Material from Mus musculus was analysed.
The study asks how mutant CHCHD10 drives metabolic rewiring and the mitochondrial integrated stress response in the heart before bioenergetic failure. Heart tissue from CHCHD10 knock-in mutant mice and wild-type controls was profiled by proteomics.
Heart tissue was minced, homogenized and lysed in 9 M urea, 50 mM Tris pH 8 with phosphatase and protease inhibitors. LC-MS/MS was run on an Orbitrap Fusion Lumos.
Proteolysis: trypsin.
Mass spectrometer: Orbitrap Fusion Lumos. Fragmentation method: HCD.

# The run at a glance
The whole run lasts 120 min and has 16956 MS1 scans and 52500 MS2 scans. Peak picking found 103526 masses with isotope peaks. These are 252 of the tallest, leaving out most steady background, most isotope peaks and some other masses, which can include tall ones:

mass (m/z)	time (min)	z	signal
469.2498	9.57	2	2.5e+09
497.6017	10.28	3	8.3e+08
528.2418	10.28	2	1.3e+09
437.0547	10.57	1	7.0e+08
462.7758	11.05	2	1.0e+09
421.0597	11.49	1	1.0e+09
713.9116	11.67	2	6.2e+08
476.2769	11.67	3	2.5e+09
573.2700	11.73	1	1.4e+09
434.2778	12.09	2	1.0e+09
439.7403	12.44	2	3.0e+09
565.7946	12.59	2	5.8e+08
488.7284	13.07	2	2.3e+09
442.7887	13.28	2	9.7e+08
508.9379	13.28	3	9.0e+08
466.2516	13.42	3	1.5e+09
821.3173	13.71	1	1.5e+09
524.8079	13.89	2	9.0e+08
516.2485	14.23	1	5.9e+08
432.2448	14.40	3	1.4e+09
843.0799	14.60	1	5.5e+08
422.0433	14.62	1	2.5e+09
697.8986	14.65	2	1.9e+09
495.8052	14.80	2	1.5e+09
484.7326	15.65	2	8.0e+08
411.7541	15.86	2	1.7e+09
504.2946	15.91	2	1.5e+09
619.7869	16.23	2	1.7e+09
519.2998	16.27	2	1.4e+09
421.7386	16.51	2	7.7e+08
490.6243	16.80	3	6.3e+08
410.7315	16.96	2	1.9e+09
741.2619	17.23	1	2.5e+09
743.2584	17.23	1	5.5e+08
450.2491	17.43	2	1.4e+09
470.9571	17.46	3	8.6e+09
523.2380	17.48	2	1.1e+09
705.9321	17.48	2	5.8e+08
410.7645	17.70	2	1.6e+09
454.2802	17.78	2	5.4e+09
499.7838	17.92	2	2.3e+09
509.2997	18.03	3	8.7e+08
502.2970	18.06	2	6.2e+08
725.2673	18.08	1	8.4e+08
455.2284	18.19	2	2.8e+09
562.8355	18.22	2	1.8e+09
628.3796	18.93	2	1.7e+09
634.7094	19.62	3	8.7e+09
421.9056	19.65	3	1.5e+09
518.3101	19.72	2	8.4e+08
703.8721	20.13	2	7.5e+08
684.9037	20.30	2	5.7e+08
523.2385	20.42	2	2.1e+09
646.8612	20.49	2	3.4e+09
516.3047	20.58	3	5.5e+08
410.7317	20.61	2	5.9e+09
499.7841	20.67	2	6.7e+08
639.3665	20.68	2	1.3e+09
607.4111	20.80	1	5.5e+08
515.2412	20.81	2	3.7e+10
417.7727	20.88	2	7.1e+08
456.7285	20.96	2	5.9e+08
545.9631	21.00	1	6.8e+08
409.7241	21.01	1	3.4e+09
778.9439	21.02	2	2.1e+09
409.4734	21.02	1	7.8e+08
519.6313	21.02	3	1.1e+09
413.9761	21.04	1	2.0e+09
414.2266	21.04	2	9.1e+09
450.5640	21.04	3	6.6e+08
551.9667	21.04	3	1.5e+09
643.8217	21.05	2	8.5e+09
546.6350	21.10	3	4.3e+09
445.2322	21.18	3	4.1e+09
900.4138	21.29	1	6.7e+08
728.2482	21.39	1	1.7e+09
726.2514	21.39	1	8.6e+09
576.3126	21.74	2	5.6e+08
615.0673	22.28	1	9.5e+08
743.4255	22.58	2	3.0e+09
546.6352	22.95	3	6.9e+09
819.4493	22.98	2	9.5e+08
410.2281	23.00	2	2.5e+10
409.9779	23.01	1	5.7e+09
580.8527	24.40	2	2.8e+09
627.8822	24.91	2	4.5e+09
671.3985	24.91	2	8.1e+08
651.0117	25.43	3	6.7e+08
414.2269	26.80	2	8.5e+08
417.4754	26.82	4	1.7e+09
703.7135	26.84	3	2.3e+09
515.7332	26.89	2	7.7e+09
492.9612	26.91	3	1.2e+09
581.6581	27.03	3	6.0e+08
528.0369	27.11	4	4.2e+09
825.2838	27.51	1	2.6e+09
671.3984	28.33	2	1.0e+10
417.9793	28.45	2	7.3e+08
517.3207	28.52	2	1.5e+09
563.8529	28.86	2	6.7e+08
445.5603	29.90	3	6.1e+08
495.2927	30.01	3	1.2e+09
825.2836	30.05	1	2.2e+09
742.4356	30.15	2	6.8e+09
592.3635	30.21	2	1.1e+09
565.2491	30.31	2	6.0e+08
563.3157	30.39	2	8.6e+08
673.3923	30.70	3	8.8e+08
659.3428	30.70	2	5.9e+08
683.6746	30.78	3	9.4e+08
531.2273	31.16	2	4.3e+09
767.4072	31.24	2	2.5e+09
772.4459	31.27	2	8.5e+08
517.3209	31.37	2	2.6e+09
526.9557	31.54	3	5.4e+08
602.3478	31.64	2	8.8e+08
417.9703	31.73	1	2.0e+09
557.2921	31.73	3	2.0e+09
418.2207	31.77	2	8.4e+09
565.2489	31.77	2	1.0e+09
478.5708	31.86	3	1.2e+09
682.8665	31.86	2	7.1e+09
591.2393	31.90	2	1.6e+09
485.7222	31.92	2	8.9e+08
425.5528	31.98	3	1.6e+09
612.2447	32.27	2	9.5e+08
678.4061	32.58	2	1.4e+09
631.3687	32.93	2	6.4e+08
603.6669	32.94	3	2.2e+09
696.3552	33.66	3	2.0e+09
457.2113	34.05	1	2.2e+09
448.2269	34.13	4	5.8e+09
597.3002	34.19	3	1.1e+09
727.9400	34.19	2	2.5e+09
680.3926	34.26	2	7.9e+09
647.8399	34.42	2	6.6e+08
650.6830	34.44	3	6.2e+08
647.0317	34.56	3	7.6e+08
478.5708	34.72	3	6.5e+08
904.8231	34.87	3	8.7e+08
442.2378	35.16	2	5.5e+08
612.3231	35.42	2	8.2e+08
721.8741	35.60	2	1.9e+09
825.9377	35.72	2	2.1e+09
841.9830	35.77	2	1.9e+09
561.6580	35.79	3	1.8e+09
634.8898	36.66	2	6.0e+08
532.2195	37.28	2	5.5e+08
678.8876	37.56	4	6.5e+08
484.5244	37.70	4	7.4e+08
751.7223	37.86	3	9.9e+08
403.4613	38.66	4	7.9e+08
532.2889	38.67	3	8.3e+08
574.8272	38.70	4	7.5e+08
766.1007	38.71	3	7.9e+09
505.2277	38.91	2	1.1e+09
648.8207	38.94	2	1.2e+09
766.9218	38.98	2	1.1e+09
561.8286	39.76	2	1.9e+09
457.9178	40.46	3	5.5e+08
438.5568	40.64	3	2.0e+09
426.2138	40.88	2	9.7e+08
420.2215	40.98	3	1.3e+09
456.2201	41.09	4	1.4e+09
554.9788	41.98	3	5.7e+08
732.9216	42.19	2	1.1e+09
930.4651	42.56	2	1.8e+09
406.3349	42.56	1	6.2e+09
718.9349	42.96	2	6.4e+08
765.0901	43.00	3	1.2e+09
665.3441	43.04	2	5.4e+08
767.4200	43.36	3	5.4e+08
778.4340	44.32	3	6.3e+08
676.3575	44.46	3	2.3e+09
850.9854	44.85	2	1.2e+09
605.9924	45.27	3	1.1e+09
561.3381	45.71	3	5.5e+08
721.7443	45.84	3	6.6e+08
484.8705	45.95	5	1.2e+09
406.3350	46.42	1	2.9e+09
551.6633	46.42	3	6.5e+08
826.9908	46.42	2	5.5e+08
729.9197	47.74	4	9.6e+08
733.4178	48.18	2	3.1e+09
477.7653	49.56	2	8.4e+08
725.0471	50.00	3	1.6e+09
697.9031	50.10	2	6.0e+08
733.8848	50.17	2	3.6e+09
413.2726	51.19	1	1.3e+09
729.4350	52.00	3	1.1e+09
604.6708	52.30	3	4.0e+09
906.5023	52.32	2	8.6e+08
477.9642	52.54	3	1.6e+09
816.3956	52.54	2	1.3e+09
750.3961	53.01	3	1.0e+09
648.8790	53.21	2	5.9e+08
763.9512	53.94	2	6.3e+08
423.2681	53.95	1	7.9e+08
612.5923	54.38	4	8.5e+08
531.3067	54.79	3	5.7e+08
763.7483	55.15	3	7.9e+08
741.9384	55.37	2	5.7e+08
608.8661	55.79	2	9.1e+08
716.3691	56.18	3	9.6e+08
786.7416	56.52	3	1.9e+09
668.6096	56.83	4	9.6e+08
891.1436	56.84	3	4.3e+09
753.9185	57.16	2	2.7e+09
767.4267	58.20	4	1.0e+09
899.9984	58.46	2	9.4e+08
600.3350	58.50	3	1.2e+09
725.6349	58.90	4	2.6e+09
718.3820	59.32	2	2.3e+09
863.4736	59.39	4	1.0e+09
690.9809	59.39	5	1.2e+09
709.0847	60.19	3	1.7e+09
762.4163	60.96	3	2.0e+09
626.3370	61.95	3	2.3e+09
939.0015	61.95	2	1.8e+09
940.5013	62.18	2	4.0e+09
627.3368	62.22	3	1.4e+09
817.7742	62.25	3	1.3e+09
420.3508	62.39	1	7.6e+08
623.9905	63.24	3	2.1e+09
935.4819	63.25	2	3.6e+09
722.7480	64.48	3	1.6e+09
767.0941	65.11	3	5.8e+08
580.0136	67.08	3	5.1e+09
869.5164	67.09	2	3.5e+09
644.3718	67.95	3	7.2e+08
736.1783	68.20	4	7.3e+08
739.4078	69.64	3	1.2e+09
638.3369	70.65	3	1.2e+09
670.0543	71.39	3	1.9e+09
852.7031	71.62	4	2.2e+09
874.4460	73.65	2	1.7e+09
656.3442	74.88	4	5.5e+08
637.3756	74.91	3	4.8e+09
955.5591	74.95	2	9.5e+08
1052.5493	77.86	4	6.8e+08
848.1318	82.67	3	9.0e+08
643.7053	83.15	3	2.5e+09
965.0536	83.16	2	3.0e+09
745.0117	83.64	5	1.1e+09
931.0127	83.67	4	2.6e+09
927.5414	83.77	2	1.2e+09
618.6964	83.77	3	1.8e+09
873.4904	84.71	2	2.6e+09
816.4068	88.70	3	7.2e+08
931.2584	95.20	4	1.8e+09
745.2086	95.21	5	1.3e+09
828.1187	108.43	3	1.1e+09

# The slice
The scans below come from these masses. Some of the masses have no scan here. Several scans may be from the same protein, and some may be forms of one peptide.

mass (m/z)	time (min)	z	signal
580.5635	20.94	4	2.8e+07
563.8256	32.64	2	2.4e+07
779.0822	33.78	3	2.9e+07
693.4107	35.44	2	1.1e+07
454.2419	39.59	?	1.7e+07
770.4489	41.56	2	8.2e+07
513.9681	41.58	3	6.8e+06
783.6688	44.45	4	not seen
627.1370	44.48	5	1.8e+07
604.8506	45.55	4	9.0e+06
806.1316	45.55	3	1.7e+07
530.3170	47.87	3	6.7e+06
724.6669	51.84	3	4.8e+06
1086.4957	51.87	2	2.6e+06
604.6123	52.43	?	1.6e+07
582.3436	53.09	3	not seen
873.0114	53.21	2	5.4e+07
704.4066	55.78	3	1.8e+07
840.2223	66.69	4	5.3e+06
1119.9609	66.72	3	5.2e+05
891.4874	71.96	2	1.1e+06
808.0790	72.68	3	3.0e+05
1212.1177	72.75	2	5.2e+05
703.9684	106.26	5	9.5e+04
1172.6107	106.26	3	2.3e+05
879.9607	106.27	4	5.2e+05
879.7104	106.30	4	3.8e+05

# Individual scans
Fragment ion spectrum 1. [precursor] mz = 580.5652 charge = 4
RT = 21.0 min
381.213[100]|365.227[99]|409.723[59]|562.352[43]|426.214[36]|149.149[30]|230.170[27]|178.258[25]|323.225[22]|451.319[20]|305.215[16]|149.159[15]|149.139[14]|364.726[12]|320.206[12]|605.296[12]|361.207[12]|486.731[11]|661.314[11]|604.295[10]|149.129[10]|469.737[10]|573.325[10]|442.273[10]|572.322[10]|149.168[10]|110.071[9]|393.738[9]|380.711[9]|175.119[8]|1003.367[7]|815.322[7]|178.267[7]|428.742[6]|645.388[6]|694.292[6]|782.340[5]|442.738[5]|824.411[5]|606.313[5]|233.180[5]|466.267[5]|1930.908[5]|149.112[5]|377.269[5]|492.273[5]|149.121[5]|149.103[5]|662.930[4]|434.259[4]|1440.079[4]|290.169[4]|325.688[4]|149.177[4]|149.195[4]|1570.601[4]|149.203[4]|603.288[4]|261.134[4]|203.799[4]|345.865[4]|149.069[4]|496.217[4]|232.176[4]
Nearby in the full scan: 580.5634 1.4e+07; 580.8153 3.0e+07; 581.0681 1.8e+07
Putative peptide: [TMTpro]-HHAAYVNNLNATEEK[TMTpro]
Est. probability: 0.90
Source protein: Superoxide dismutase [Mn], mitochondrial (Sod2, P09671)
Matched peaks: 451.319: y1; 442.273: b1; 290.169: b2++; 325.688: b3++; 361.207: b4++; 442.738: b5++; 492.273: b6++; 606.313: b8++; 562.352: y2-H2O; 110.071: imm. H; 305.215: intact tag

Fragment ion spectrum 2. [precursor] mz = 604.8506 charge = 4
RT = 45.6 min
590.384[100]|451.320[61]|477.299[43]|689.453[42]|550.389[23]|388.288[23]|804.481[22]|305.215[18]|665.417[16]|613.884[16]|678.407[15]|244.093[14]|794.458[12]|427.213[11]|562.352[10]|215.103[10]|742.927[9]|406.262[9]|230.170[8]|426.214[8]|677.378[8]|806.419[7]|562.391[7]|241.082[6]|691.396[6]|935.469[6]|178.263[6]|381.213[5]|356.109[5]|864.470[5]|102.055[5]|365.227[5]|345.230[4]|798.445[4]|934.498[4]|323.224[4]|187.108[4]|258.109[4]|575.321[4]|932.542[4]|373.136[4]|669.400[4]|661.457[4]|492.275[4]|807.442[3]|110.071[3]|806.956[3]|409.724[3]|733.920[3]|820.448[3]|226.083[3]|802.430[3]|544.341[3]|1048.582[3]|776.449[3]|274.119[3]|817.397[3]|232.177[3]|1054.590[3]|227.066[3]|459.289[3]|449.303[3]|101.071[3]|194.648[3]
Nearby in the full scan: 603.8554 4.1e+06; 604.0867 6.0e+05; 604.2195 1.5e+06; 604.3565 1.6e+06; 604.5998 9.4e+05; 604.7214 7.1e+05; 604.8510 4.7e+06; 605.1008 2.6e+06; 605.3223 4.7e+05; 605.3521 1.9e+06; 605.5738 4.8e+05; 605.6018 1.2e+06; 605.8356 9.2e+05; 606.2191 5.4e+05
Putative peptide: [TMTpro]-TALVDQEEK[TMTpro]EDVK[TMTpro]
Est. probability: 0.99
Source protein: ATP synthase peripheral stalk subunit d, mitochondrial (Atp5pd, Q9DCX2)
Matched peaks: 451.320: y1; 550.389: y2; 665.417: y3; 794.458: y4; 613.884: y5++; 678.407: y6++; 742.927: y7++; 806.956: y8++; 864.470: y9++; 406.262: b1; 477.299: b2; 590.384: b3; 689.453: b4; 804.481: b5; 932.542: b6; 776.449: y4-H2O; 669.400: y6-H2O++; 733.920: y7-H2O++; 798.445: y8-NH3++; 459.289: b2-H2O; 449.303: a2; 562.391: a3; 661.457: a4; 187.108: int VD-CO; 215.103: int VD; 244.093: int DQ; 258.109: int QE; 373.136: int DQE; 544.341: int EK[TMTpro]-H2O; 562.352: int EK[TMTpro]; 677.378: int K[TMTpro]ED; 691.396: int EEK[TMTpro]; 806.419: int EK[TMTpro]ED; 101.071: imm. Q; 102.055: imm. E; 305.215: intact tag

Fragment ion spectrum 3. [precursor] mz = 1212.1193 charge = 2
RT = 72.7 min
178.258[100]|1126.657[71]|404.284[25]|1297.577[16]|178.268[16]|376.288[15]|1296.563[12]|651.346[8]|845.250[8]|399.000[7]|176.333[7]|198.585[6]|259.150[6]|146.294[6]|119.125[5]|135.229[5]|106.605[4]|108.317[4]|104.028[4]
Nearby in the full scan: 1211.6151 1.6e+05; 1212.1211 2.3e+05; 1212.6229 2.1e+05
Putative peptide: [TMTpro]-VSC[Carbamidomethyl]EASGDADPLQSLSAGVVR isolated at M+1
Est. probability: 0.60
Runners-up: other (confidence 0.40)
Source protein: EKC/KEOPS complex subunit GON7 (Gon7, P0C8B4), if the peptide is right
Matched peaks: 1126.657: y11; 404.284: b1; 651.346: b3; 1296.563: b10; 376.288: a1; 1297.577: b10 M+1

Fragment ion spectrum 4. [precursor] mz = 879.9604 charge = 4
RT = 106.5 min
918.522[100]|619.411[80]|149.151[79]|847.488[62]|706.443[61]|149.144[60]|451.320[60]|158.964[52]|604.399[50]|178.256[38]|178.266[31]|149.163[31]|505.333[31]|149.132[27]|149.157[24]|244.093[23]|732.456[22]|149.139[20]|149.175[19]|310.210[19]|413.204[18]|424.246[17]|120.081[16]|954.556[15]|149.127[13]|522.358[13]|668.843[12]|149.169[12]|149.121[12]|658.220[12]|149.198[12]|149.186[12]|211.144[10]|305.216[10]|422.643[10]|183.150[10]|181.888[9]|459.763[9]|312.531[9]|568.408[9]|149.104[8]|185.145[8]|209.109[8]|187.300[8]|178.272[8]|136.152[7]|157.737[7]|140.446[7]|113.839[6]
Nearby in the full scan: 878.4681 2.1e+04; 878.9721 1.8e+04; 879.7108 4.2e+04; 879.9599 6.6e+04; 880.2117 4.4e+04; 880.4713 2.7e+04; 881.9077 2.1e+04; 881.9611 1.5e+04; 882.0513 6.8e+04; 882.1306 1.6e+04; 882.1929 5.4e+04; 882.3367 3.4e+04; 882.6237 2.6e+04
Putative peptide: [TMTpro]-SLVQDAPLSDC[Carbamidomethyl]TETIEGLAEQTFSPAK[TMTpro] isolated at M+1
Est. probability: 0.90
Source protein: Alpha-adducin (Add1, E9Q1K3)
Matched peaks: 451.320: y1; 522.358: y2; 619.411: y3; 310.210: y3++; 706.443: y4; 954.556: y6; 505.333: b2; 604.399: b3; 732.456: b4; 847.488: b5; 918.522: b6; 183.150: int PL-CO; 211.144: int PL; 244.093: int QD; 413.204: int PLSD; 120.081: imm. F; 305.216: intact tag

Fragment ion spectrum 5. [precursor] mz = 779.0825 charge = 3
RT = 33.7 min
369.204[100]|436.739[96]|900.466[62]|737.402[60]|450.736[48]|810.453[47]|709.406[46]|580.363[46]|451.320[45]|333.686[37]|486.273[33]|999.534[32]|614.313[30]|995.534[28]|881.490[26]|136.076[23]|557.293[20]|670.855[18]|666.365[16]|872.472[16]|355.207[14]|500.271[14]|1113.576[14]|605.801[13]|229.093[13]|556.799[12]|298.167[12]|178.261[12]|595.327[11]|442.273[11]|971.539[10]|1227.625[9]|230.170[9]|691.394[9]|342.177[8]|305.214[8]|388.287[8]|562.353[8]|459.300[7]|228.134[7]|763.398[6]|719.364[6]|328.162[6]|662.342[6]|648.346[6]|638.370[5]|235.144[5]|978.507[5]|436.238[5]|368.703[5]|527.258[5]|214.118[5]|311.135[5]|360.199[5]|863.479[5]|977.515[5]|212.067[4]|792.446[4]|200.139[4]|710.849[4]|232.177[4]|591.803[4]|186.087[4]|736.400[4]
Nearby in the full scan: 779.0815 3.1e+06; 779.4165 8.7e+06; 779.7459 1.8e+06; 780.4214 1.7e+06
Relative to scan 1, the neutral mass is about 15.99 Da heavier. The peaks in common include scan 1's b1 and y1. Moved by the same mass, divided by the ion's charge: that scan's b2++ to 298.167, b3++ to 333.686, b4++ to 369.204, b5++ to 450.736, b6++ to 500.271.
Putative peptide: [TMTpro]-HH[Oxidation]AAYVNNLNATEEK[TMTpro]
Est. probability: 0.85
Runners-up: other (confidence 0.15)
Source protein: Superoxide dismutase [Mn], mitochondrial (Sod2, P09671)
Matched peaks: 451.320: y1; 580.363: y2; 709.406: y3; 355.207: y3++; 810.453: y4; 881.490: y5; 995.534: y6; 442.273: b1; 595.327: b2; 298.167: b2++; 666.365: b3; 333.686: b3++; 737.402: b4; 369.204: b4++; 900.466: b5; 450.736: b5++; 999.534: b6; 500.271: b6++; 1113.576: b7; 557.293: b7++; 1227.625: b8; 614.313: b8++; 670.855: b9++; 763.398: b11++; 562.353: y2-H2O; 691.394: y3-H2O; 792.446: y4-H2O; 863.479: y5-H2O; 977.515: y6-H2O; 978.507: y6-NH3; 360.199: b4-H2O++; 605.801: b8-NH3++; 662.342: b9-NH3++; 719.364: b10-NH3++; 638.370: a3; 872.472: a5; 971.539: a6; 186.087: int NA; 200.139: int NL-CO; 214.118: int VN; 228.134: int NL; 229.093: int NN; 328.162: int VNN; 342.177: int NNL; 136.076: imm. Y; 305.214: intact tag

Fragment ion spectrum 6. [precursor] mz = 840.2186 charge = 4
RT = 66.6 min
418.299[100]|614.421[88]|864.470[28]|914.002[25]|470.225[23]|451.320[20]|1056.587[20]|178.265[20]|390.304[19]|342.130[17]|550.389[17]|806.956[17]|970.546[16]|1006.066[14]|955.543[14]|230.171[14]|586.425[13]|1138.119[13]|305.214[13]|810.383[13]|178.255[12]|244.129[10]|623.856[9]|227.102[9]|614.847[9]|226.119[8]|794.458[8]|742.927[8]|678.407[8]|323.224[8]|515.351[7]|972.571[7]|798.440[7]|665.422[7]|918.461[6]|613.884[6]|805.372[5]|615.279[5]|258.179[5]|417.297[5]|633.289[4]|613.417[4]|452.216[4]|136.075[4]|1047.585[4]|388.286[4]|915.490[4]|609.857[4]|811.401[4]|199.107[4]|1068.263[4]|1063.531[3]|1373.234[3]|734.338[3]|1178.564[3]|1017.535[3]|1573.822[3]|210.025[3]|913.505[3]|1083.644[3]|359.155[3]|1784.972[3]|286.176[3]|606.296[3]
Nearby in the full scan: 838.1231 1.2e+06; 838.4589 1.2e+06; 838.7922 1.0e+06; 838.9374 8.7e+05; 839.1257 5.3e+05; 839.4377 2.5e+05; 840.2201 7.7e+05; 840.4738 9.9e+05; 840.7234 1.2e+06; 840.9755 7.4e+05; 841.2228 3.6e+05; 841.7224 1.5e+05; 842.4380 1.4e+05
Relative to scan 2, this peptide measures about 941.47 Da heavier. Shared peaks include that scan's y2, y3, y4, y5++, y6++, y7++, y8++ and y9++.
Putative peptide: IPVPEDK[TMTpro]YTALVDQEEK[TMTpro]EDVK[TMTpro]
Est. probability: 0.99
Source protein: ATP synthase peripheral stalk subunit d, mitochondrial (Atp5pd, Q9DCX2)
Matched peaks: 451.320: y1; 550.389: y2; 665.422: y3; 794.458: y4; 613.884: y5++; 678.407: y6++; 742.927: y7++; 806.956: y8++; 864.470: y9++; 914.002: y10++; 970.546: y11++; 1006.066: y12++; 1056.587: y13++; 1138.119: y14++; 1083.644: b7; 623.856: b8++; 798.440: y8-NH3++; 1047.585: y13-H2O++; 614.847: b8-H2O++; 286.176: int TAL; 342.130: int PED; 136.075: imm. Y; 305.214: intact tag

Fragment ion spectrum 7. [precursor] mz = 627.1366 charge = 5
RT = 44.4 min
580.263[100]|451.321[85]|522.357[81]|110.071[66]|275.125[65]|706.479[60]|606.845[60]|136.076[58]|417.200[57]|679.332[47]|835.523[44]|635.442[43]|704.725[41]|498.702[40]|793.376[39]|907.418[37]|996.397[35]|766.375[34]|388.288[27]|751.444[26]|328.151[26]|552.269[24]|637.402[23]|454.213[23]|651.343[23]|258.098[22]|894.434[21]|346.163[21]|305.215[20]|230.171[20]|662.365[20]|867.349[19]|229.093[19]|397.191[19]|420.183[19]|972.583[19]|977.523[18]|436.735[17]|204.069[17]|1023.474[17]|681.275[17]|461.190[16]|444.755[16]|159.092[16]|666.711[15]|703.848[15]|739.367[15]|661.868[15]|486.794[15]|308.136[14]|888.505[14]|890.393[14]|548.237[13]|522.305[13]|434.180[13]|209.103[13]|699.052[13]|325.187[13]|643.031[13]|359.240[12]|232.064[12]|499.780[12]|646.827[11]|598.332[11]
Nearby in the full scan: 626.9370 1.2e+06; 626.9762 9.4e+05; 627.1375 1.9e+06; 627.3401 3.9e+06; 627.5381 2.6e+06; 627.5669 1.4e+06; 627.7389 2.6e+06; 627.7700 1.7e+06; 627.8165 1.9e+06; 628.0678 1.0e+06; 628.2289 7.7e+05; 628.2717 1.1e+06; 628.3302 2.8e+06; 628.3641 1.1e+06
Putative peptide: HHAAYVNNLNATEEK[TMTpro]YHEALAK[TMTpro]
Est. probability: 0.99
Source protein: Superoxide dismutase [Mn], mitochondrial (Sod2, P09671)
Matched peaks: 451.321: y1; 522.357: y2; 635.442: y3; 706.479: y4; 835.523: y5; 972.583: y6; 486.794: y6++; 643.031: y11+++; 666.711: y12+++; 704.725: y13+++; 275.125: b2; 346.163: b3; 417.200: b4; 209.103: b4++; 580.263: b5; 679.332: b6; 793.376: b7; 397.191: b7++; 907.418: b8; 454.213: b8++; 328.151: b3-H2O; 890.393: b8-NH3; 552.269: a5; 229.093: int NN; 110.071: imm. H; 136.076: imm. Y; 305.215: intact tag

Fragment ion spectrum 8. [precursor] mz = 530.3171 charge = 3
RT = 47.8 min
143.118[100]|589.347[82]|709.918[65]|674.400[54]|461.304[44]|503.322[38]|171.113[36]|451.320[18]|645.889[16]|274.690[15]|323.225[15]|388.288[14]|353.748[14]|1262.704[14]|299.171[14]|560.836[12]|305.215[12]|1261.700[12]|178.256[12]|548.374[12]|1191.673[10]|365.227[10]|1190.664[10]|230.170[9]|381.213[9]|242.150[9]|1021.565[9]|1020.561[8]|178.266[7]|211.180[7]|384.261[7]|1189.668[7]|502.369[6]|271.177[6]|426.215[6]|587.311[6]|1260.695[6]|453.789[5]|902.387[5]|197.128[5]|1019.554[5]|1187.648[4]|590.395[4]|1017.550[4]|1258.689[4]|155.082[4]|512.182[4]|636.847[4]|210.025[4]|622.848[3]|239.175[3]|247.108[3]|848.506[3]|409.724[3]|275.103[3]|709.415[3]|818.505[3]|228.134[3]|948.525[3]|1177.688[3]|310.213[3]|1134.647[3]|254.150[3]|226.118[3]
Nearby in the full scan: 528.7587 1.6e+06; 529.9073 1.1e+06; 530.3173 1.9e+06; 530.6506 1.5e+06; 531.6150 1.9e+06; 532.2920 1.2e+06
Putative peptide: GIAGLGDVAEVRK[TMTpro]
Est. probability: 0.99
Source protein: Glycogen phosphorylase, brain form (Pygb, Q8CI94)
Matched peaks: 451.320: y1; 353.748: y3++; 453.789: y5++; 503.322: y6++; 560.836: y7++; 1177.688: y8; 589.347: y8++; 645.889: y9++; 674.400: y10++; 709.918: y11++; 171.113: b2; 242.150: b3; 299.171: b4; 590.395: y2-NH3; 818.505: y4-NH3; 143.118: a2; 271.177: a4; 228.134: int GLG; 305.215: intact tag

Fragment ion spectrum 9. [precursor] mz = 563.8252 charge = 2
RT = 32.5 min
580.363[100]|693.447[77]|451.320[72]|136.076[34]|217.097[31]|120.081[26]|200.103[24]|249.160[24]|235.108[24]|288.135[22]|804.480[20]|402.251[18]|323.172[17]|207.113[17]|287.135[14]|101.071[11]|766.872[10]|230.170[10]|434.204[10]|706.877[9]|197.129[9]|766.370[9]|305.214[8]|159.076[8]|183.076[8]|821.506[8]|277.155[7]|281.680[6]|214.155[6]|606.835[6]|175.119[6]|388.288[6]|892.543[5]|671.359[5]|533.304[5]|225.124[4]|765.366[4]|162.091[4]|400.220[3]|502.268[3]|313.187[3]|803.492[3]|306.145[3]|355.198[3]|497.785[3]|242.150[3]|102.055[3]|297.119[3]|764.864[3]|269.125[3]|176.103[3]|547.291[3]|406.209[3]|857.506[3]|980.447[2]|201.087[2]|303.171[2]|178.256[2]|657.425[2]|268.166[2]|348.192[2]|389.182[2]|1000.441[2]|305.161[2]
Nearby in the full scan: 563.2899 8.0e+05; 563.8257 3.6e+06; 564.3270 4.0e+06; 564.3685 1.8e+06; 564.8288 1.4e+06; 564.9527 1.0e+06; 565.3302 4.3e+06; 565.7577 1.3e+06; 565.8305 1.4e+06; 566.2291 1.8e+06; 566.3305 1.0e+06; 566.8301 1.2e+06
Putative peptide: FSAQLEK[TMTpro]
Est. probability: 0.98
Source protein: Glycogen phosphorylase, brain form (Pygb, Q8CI94)
Matched peaks: 451.320: y1; 580.363: y2; 693.447: y3; 821.506: y4; 892.543: y5; 235.108: b2; 306.145: b3; 434.204: b4; 547.291: b5; 803.492: y4-H2O; 804.480: y4-NH3; 402.251: y4-H2O++; 217.097: b2-H2O; 288.135: b3-H2O; 207.113: a2; 406.209: a4; 159.076: int SA; 200.103: int AQ; 214.155: int QL-CO; 242.150: int QL; 269.125: int SAQ-H2O; 287.135: int SAQ; 313.187: int AQL; 400.220: int SAQL; 101.071: imm. Q; 102.055: imm. E; 120.081: imm. F; 305.214: intact tag

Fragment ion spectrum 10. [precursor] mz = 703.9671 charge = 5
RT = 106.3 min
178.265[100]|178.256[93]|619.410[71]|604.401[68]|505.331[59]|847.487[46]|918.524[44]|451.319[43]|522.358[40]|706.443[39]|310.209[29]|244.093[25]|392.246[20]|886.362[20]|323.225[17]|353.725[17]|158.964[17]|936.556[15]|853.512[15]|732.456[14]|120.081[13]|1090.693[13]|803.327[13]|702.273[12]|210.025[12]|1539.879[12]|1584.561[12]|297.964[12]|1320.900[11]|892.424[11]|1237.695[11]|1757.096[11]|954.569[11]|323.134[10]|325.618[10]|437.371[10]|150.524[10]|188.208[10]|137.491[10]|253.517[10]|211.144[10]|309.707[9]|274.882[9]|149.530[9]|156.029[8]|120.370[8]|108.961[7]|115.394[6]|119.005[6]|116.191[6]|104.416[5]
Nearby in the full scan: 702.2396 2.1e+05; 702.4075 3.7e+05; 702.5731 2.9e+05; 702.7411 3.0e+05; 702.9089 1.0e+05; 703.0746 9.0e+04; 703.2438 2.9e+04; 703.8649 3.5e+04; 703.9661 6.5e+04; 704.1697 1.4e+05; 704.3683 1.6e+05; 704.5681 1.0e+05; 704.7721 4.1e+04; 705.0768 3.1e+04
Putative peptide: [TMTpro]-SLVQDAPLSDC[Carbamidomethyl]TETIEGLAEQTFSPAK[TMTpro]
Est. probability: 0.90
Source protein: Alpha-adducin (Add1, E9Q1K3)
Matched peaks: 451.319: y1; 522.358: y2; 619.410: y3; 310.209: y3++; 706.443: y4; 353.725: y4++; 853.512: y5; 392.246: b1; 505.331: b2; 604.401: b3; 732.456: b4; 847.487: b5; 918.524: b6; 936.556: y6-H2O; 211.144: int PL; 244.093: int QD; 120.081: imm. F

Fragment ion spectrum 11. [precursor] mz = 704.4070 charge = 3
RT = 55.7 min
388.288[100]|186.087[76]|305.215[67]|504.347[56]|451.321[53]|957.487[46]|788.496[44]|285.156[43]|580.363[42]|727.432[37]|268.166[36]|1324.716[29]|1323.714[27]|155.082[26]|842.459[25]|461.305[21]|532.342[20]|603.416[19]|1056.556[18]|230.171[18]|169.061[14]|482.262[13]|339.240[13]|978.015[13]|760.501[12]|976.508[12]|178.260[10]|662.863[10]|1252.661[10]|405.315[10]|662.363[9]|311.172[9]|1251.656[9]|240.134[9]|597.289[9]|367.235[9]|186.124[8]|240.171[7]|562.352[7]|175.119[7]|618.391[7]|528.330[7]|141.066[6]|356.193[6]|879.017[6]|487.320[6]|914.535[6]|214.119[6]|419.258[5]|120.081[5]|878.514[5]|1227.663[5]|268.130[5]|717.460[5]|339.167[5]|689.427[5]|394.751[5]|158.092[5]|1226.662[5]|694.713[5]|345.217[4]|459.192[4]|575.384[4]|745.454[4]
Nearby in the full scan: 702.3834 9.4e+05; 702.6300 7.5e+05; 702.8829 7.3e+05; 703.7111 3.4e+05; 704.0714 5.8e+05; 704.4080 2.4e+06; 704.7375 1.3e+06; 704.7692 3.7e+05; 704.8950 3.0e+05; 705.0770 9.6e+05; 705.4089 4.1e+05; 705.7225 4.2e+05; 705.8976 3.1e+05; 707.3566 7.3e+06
Putative peptide: ANVAK[TMTpro]PGLVDDFEK[TMTpro]
Est. probability: 0.99
Source protein: ATP synthase peripheral stalk subunit d, mitochondrial (Atp5pd, Q9DCX2)
Matched peaks: 451.321: y1; 580.363: y2; 727.432: y3; 842.459: y4; 957.487: y5; 1056.556: y6; 1226.662: y8; 1323.714: y9; 662.363: y9++; 878.514: y10++; 186.087: b2; 285.156: b3; 356.193: b4; 788.496: b5; 394.751: b5++; 528.330: b8++; 562.352: y2-H2O; 169.061: b2-NH3; 268.130: b3-NH3; 339.167: b4-NH3; 158.092: a2; 760.501: a5; 155.082: int PG; 186.124: int NV-CO; 214.119: int NV; 268.166: int PGL; 367.235: int PGLV; 482.262: int PGLVD; 504.347: int AK[TMTpro]; 597.289: int PGLVDD; 603.416: int VAK[TMTpro]; 717.460: int NVAK[TMTpro]; 120.081: imm. F; 305.215: intact tag; 662.863: y9++ M+1; 879.017: y10++ M+1; 1227.663: y8 M+1; 1324.716: y9 M+1

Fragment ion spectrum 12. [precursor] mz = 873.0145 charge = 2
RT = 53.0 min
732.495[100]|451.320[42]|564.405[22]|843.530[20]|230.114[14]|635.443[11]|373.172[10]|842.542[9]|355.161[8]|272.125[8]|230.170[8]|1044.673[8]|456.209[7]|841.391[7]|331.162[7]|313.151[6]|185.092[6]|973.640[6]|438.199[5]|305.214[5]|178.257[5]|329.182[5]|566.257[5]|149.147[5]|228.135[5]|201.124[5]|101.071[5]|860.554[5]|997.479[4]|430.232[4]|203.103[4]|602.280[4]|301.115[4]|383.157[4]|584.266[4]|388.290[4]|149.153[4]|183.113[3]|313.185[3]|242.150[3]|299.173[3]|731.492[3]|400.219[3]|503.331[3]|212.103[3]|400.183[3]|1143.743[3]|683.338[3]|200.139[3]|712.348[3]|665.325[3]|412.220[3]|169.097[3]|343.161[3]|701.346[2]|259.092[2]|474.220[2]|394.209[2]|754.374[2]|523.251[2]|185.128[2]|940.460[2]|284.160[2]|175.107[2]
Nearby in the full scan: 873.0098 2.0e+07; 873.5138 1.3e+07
Putative peptide: GDVTTQVALQPALK[TMTpro]
Est. probability: 0.99
Source protein: Superoxide dismutase [Mn], mitochondrial (Sod2, P09671)
Matched peaks: 451.320: y1; 564.405: y2; 635.443: y3; 732.495: y4; 860.554: y5; 973.640: y6; 1044.673: y7; 1143.743: y8; 272.125: b3; 373.172: b4; 474.220: b5; 602.280: b6; 701.346: b7; 843.530: y5-NH3; 355.161: b4-H2O; 456.209: b5-H2O; 584.266: b6-H2O; 683.338: b7-H2O; 754.374: b8-H2O; 169.097: int PA; 175.107: int TT-CO; 183.113: int VT-H2O; 185.092: int TT-H2O; 185.128: int AL; 200.139: int QV-CO; 201.124: int VT; 203.103: int TT; 212.103: int TQ-H2O; 228.135: int QV; 230.114: int TQ; 242.150: int LQ; 299.173: int QVA; 313.151: int TTQ-H2O; 313.185: int ALQ; 329.182: int TQV; 331.162: int TTQ; 400.219: int TQVA; 430.232: int VTTQ; 101.071: imm. Q; 305.214: intact tag

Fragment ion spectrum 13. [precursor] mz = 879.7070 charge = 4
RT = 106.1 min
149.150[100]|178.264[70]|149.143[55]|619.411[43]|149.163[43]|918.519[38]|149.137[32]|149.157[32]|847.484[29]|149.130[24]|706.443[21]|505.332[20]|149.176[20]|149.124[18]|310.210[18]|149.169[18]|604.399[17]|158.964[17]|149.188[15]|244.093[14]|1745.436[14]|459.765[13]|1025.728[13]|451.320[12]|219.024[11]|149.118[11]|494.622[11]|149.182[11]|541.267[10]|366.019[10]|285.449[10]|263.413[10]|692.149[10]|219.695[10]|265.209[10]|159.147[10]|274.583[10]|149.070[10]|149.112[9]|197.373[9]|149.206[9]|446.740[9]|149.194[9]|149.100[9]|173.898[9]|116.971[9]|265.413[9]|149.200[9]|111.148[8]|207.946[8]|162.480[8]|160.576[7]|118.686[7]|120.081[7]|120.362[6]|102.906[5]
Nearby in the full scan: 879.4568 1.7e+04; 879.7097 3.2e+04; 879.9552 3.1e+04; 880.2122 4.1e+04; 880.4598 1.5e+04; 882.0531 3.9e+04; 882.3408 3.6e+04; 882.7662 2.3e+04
The same neutral mass as scan 10, at another charge and at about the same time. Recurring here: scan 10's b2, b3, b5, b6, y1, y3, y3++ and y4.
Putative peptide: [TMTpro]-SLVQDAPLSDC[Carbamidomethyl]TETIEGLAEQTFSPAK[TMTpro]
Est. probability: 0.90
Source protein: Alpha-adducin (Add1, E9Q1K3)
Matched peaks: 451.320: y1; 619.411: y3; 310.210: y3++; 706.443: y4; 505.332: b2; 604.399: b3; 847.484: b5; 918.519: b6; 120.081: imm. F

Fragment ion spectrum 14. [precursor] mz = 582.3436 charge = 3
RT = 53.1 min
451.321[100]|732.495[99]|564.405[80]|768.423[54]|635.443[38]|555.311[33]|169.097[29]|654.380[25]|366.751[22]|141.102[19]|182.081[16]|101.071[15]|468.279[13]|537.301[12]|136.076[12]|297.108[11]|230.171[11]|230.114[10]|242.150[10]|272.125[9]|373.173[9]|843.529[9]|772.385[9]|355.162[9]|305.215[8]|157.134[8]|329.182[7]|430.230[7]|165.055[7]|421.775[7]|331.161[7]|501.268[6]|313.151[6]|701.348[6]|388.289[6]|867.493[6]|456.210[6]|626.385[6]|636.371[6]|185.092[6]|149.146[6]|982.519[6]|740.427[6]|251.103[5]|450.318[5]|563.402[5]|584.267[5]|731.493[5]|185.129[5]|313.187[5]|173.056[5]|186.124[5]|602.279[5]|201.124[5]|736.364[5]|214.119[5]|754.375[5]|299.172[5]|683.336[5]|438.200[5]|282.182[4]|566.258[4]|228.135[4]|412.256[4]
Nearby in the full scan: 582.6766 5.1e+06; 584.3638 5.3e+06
Same neutral mass as scan 12, in a different charge state and at about the same time. Shared peaks include that scan's b3, b4, b6, b7, y1, y2, y3 and y4.
Putative peptide: GDVTTQVALQPALK[TMTpro]
Est. probability: 0.99
Source protein: Superoxide dismutase [Mn], mitochondrial (Sod2, P09671)
Matched peaks: 451.321: y1; 564.405: y2; 635.443: y3; 732.495: y4; 366.751: y4++; 173.056: b2; 272.125: b3; 373.173: b4; 602.279: b6; 701.348: b7; 772.385: b8; 843.529: y5-NH3; 355.162: b4-H2O; 456.210: b5-H2O; 584.267: b6-H2O; 683.336: b7-H2O; 754.375: b8-H2O; 141.102: int PA-CO; 157.134: int AL-CO; 169.097: int PA; 185.129: int AL; 201.124: int VT; 228.135: int QV; 230.114: int TQ; 242.150: int LQ; 282.182: int PAL; 299.172: int QVA; 313.151: int TTQ-H2O; 313.187: int ALQ; 329.182: int TQV; 331.161: int TTQ; 412.256: int QVAL; 430.230: int VTTQ; 101.071: imm. Q; 305.215: intact tag

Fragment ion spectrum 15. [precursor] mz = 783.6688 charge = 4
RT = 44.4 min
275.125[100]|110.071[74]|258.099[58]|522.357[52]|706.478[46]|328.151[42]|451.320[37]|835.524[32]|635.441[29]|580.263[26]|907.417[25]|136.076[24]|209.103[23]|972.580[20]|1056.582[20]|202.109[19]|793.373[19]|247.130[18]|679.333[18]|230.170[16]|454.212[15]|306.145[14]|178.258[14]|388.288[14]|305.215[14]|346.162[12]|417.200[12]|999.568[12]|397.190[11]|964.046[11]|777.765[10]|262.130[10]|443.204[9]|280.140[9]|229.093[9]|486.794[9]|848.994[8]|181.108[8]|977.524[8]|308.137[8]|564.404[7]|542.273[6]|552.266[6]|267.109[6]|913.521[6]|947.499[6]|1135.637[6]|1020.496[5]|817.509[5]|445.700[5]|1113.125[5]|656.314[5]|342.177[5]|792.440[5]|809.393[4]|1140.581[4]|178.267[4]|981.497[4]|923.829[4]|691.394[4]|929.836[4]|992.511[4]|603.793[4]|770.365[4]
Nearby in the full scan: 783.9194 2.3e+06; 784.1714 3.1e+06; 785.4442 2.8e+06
The same neutral mass as scan 7, at another charge and at about the same time. Shared peaks include that scan's b8++, y1, y2, y3, y4, y5, y6 and y6++.
Putative peptide: HHAAYVNNLNATEEK[TMTpro]YHEALAK[TMTpro]
Est. probability: 0.99
Source protein: Superoxide dismutase [Mn], mitochondrial (Sod2, P09671)
Matched peaks: 451.320: y1; 522.357: y2; 635.441: y3; 706.478: y4; 835.524: y5; 972.580: y6; 486.794: y6++; 1135.637: y7; 848.994: y9++; 913.521: y10++; 964.046: y11++; 999.568: y12++; 1056.582: y13++; 1113.125: y14++; 275.125: b2; 346.162: b3; 417.200: b4; 209.103: b4++; 580.263: b5; 679.333: b6; 793.373: b7; 397.190: b7++; 907.417: b8; 454.212: b8++; 1020.496: b9; 809.393: b18+++; 817.509: y5-H2O; 328.151: b3-H2O; 445.700: b8-NH3++; 247.130: a2; 552.266: a5; 992.511: a9; 229.093: int NN; 267.109: int HE; 280.140: int HAA; 306.145: int AAY; 342.177: int NNL; 443.204: int HAAY; 691.394: int EEK[TMTpro]; 792.440: int TEEK[TMTpro]; 110.071: imm. H; 136.076: imm. Y; 305.215: intact tag

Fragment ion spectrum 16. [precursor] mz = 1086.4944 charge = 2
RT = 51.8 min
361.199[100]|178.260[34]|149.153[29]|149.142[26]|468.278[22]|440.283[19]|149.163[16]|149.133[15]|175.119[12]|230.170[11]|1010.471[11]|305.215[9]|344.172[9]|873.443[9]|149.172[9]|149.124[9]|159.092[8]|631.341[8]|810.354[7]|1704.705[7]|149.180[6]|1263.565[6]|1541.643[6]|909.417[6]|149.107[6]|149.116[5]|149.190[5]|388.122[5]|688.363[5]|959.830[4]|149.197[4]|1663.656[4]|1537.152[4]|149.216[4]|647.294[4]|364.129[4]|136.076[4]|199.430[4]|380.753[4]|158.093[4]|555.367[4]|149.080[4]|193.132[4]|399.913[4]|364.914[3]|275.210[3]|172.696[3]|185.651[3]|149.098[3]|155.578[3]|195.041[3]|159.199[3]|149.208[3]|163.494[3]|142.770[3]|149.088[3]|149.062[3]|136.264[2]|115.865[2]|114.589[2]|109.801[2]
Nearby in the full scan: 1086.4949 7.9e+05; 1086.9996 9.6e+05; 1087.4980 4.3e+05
Putative peptide: [TMTpro]-YYGGQC[Carbamidomethyl]ETVYNGDWR
Est. probability: 0.99
Source protein: Complement component C8 alpha chain (C8a, Q8K182)
Matched peaks: 175.119: y1; 361.199: y2; 647.294: y5; 810.354: y6; 909.417: y7; 1010.471: y8; 1541.643: y13; 1704.705: y14; 468.278: b1; 631.341: b2; 688.363: b3; 873.443: b5; 1263.565: b8; 158.093: y1-NH3; 344.172: y2-NH3; 440.283: a1; 136.076: imm. Y; 159.092: imm. W; 305.215: intact tag

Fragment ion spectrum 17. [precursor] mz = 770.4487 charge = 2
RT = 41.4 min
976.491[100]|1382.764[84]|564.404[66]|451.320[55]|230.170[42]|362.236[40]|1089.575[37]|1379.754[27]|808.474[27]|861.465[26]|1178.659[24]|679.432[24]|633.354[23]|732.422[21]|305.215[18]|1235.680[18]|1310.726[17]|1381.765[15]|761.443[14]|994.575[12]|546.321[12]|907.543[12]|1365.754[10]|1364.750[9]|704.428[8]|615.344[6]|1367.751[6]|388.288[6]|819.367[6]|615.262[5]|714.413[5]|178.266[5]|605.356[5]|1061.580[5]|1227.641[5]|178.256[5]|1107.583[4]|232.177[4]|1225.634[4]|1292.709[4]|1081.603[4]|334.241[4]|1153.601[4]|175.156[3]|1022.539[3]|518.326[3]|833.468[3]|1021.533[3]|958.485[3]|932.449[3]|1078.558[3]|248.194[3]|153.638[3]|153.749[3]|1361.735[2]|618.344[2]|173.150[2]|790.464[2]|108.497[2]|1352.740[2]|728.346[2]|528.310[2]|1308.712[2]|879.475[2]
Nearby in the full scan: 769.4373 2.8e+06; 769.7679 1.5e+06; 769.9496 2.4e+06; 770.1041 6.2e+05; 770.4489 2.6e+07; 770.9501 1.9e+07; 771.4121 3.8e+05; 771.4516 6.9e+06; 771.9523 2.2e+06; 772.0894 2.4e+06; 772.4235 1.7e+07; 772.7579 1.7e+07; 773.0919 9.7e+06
Putative peptide: [TMTpro]-GPSSVEDIK[TMTpro]
Est. probability: 0.99
Source protein: Nucleophosmin (Npm1, Q61937)
Matched peaks: 451.320: y1; 564.404: y2; 679.432: y3; 808.474: y4; 907.543: y5; 994.575: y6; 1081.603: y7; 1178.659: y8; 362.236: b1; 546.321: b3; 633.354: b4; 732.422: b5; 861.465: b6; 976.491: b7; 1089.575: b8; 790.464: y4-H2O; 528.310: b3-H2O; 615.344: b4-H2O; 714.413: b5-H2O; 958.485: b7-H2O; 334.241: a1; 518.326: a3; 605.356: a4; 704.428: a5; 833.468: a6; 1061.580: a8; 761.443: precursor-H2O++; 615.262: int PSSVED; 305.215: intact tag

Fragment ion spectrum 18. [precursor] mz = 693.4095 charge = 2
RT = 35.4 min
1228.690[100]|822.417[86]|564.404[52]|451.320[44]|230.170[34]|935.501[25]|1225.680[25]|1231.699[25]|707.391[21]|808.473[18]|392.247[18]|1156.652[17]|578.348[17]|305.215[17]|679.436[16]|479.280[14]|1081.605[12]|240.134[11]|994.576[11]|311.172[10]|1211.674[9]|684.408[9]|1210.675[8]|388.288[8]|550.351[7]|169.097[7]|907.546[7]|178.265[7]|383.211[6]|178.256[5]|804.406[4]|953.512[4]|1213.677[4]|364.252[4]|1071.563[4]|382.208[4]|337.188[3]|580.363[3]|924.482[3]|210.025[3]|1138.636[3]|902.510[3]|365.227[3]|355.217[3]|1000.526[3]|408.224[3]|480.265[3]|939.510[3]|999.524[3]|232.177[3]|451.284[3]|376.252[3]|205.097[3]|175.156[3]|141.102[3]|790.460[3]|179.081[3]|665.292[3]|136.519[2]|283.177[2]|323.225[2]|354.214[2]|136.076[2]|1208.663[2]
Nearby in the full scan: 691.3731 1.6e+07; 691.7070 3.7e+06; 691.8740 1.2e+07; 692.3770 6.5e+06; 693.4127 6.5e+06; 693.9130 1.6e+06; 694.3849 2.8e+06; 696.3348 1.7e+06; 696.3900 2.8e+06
Putative peptide: [TMTpro]-SSVEDIK[TMTpro]
Est. probability: 0.50
Runners-up: [TMTpro]-SSVEDLK[TMTpro] (confidence 0.50)
Source protein: Nucleophosmin (Npm1, Q61937) (or a close relative)
Matched peaks under the best match: 451.320: y1; 564.404: y2; 679.436: y3; 808.473: y4; 907.546: y5; 994.576: y6; 392.247: b1; 479.280: b2; 578.348: b3; 707.391: b4; 822.417: b5; 935.501: b6; 790.460: y4-H2O; 804.406: b5-H2O; 364.252: a1; 451.284: a2; 550.351: a3; 684.408: precursor-H2O++; 305.215: intact tag

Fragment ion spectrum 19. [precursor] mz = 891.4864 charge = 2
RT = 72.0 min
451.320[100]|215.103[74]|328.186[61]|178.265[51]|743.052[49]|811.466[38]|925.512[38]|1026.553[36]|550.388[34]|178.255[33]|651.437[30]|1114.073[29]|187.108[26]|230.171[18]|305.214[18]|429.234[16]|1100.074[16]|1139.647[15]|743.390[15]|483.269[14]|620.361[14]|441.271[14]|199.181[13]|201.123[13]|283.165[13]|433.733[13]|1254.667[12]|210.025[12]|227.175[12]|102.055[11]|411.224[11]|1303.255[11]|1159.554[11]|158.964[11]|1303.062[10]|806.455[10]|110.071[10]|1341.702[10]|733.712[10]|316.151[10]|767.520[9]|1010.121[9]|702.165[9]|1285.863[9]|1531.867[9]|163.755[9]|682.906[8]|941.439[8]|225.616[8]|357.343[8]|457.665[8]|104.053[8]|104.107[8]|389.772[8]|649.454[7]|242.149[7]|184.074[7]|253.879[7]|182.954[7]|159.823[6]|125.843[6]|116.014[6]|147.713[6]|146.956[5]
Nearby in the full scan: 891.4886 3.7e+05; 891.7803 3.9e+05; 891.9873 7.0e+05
Putative peptide: DVLLSDLTNC[Carbamidomethyl]TVK[TMTpro]
Est. probability: 0.99
Source protein: Tubulin-specific chaperone C (Tbcc, Q8VCN9)
Matched peaks: 451.320: y1; 550.388: y2; 651.437: y3; 811.466: y4; 925.512: y5; 1026.553: y6; 1139.647: y7; 1254.667: y8; 1341.702: y9; 215.103: b2; 328.186: b3; 441.271: b4; 187.108: a2; 199.181: int LL-CO; 201.123: int LS; 227.175: int LL; 316.151: int LSD; 429.234: int LLSD; 305.214: intact tag

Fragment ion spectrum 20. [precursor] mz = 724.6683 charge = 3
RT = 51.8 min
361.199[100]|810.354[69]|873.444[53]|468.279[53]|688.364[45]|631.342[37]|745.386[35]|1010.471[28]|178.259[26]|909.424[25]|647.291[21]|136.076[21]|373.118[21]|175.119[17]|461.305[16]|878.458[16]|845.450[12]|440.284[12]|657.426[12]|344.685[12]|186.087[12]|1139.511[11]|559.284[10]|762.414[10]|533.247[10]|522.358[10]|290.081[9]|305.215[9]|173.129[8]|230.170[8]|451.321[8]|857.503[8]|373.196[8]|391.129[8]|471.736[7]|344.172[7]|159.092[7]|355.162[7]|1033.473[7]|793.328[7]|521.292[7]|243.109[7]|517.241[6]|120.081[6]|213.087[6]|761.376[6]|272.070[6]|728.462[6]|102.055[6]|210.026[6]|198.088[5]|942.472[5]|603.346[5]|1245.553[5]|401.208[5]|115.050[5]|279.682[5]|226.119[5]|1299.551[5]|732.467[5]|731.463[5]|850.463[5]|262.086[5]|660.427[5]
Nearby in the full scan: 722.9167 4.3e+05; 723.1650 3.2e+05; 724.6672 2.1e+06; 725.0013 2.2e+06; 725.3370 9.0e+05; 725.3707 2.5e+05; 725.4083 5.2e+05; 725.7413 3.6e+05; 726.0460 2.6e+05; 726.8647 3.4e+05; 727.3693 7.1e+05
The same neutral mass as scan 16, at another charge and at about the same time. The peaks in common include that scan's b3, b5, y1, y2, y5, y6, y7 and y8.
Putative peptide: [TMTpro]-YYGGQC[Carbamidomethyl]ETVYNGDWR
Est. probability: 0.99
Source protein: Complement component C8 alpha chain (C8a, Q8K182)
Matched peaks: 175.119: y1; 361.199: y2; 533.247: y4; 647.291: y5; 810.354: y6; 909.424: y7; 1010.471: y8; 1139.511: y9; 1299.551: y10; 468.279: b1; 631.342: b2; 688.364: b3; 745.386: b4; 873.444: b5; 1033.473: b6; 344.172: y2-NH3; 793.328: y6-NH3; 1245.553: b8-H2O; 440.284: a1; 603.346: a2; 845.450: a5; 115.050: int GG; 186.087: int GQ; 243.109: int GGQ; 262.086: int C[Carbamidomethyl]E-CO; 272.070: int C[Carbamidomethyl]E-H2O; 290.081: int C[Carbamidomethyl]E; 373.118: int C[Carbamidomethyl]ET-H2O; 391.129: int C[Carbamidomethyl]ET; 102.055: imm. E; 136.076: imm. Y; 159.092: imm. W; 305.215: intact tag

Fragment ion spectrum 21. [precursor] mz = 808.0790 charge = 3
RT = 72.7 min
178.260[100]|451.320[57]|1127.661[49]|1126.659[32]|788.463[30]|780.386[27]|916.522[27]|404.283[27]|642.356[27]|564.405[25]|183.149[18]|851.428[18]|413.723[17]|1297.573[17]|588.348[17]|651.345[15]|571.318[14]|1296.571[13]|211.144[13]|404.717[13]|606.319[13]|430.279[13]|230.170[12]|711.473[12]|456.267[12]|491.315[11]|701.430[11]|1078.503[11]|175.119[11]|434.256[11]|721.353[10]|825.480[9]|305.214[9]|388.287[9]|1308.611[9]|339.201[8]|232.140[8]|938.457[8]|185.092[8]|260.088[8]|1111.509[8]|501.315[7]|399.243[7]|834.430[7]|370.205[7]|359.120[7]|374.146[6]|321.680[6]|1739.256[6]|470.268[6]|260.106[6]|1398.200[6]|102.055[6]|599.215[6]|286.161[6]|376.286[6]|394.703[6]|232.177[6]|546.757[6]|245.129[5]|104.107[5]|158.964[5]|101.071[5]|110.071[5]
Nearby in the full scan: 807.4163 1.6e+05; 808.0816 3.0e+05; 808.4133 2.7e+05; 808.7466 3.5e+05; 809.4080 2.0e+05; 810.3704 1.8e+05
Putative peptide: [TMTpro]-VSC[Carbamidomethyl]EASGDADPLQSLSAGVVR
Est. probability: 0.99
Source protein: EKC/KEOPS complex subunit GON7 (Gon7, P0C8B4)
Matched peaks: 175.119: y1; 430.279: y4; 501.315: y5; 588.348: y6; 701.430: y7; 788.463: y8; 916.522: y9; 1126.659: y11; 404.283: b1; 491.315: b2; 651.345: b3; 780.386: b4; 851.428: b5; 938.457: b6; 1296.571: b10; 571.318: y6-NH3; 286.161: y6-NH3++; 376.286: a1; 260.088: int SGD; 339.201: int PLQ; 359.120: int GDAD; 101.071: imm. Q; 102.055: imm. E; 305.214: intact tag; 1297.573: b10 M+1

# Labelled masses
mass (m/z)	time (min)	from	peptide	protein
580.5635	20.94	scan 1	[TMTpro]-HHAAYVNNLNATEEK[TMTpro]	Sod2
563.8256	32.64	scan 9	FSAQLEK[TMTpro]	Pygb
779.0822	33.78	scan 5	[TMTpro]-HH[Oxidation]AAYVNNLNATEEK[TMTpro]	Sod2
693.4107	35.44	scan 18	[TMTpro]-SSVEDIK[TMTpro] (I or L uncertain)	Npm1 (or a close relative)
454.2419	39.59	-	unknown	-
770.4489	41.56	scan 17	[TMTpro]-GPSSVEDIK[TMTpro]	Npm1
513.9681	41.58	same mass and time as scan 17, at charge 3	[TMTpro]-GPSSVEDIK[TMTpro]	Npm1
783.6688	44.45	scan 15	HHAAYVNNLNATEEK[TMTpro]YHEALAK[TMTpro]	Sod2
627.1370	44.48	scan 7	HHAAYVNNLNATEEK[TMTpro]YHEALAK[TMTpro]	Sod2
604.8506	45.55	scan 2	[TMTpro]-TALVDQEEK[TMTpro]EDVK[TMTpro]	Atp5pd
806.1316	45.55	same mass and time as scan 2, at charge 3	[TMTpro]-TALVDQEEK[TMTpro]EDVK[TMTpro]	Atp5pd
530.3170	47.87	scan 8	GIAGLGDVAEVRK[TMTpro]	Pygb
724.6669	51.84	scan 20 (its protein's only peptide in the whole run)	[TMTpro]-YYGGQC[Carbamidomethyl]ETVYNGDWR	C8a (rests on one peptide)
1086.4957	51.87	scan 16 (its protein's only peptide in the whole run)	[TMTpro]-YYGGQC[Carbamidomethyl]ETVYNGDWR	C8a (rests on one peptide)
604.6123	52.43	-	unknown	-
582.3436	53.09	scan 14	GDVTTQVALQPALK[TMTpro]	Sod2
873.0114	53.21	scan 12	GDVTTQVALQPALK[TMTpro]	Sod2
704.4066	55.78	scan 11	ANVAK[TMTpro]PGLVDDFEK[TMTpro]	Atp5pd
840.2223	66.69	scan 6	IPVPEDK[TMTpro]YTALVDQEEK[TMTpro]EDVK[TMTpro]	Atp5pd
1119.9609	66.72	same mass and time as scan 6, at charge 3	IPVPEDK[TMTpro]YTALVDQEEK[TMTpro]EDVK[TMTpro]	Atp5pd
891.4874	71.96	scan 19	DVLLSDLTNC[Carbamidomethyl]TVK[TMTpro]	Tbcc
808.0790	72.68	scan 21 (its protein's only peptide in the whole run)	[TMTpro]-VSC[Carbamidomethyl]EASGDADPLQSLSAGVVR	Gon7 (rests on one peptide)
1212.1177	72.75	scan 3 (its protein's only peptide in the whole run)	[TMTpro]-VSC[Carbamidomethyl]EASGDADPLQSLSAGVVR isolated at M+1 (uncertain)	Gon7, if the peptide is right (rests on one peptide)
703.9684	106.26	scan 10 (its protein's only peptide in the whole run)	[TMTpro]-SLVQDAPLSDC[Carbamidomethyl]TETIEGLAEQTFSPAK[TMTpro]	Add1 (rests on one peptide)
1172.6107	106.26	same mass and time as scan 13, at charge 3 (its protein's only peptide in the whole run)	[TMTpro]-SLVQDAPLSDC[Carbamidomethyl]TETIEGLAEQTFSPAK[TMTpro]	Add1 (rests on one peptide)
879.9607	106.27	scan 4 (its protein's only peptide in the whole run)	[TMTpro]-SLVQDAPLSDC[Carbamidomethyl]TETIEGLAEQTFSPAK[TMTpro] isolated at M+1	Add1 (rests on one peptide)
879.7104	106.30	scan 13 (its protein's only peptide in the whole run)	[TMTpro]-SLVQDAPLSDC[Carbamidomethyl]TETIEGLAEQTFSPAK[TMTpro]	Add1 (rests on one peptide)

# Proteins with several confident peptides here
- Scans 1, 5, 7, 12, 14 and 15: 3 peptides of Superoxide dismutase [Mn], mitochondrial (Sod2, P09671). These scans cover residues 54-89 of its 222 residues.
- Scans 2, 6 and 11: 3 peptides of ATP synthase peripheral stalk subunit d, mitochondrial (Atp5pd, Q9DCX2). These scans cover residues 59-72 and 79-99 of its 161 residues.
- Scans 8 and 9: 2 peptides of Glycogen phosphorylase, brain form (Pygb, Q8CI94). These scans cover residues 18-30 and 546-552 of its 843 residues.
- Scans 17 and 18: 2 peptides of Nucleophosmin (Npm1, Q61937). These scans cover residues 238-246 of its 292 residues. 1 of the peptides could also come from a close relative.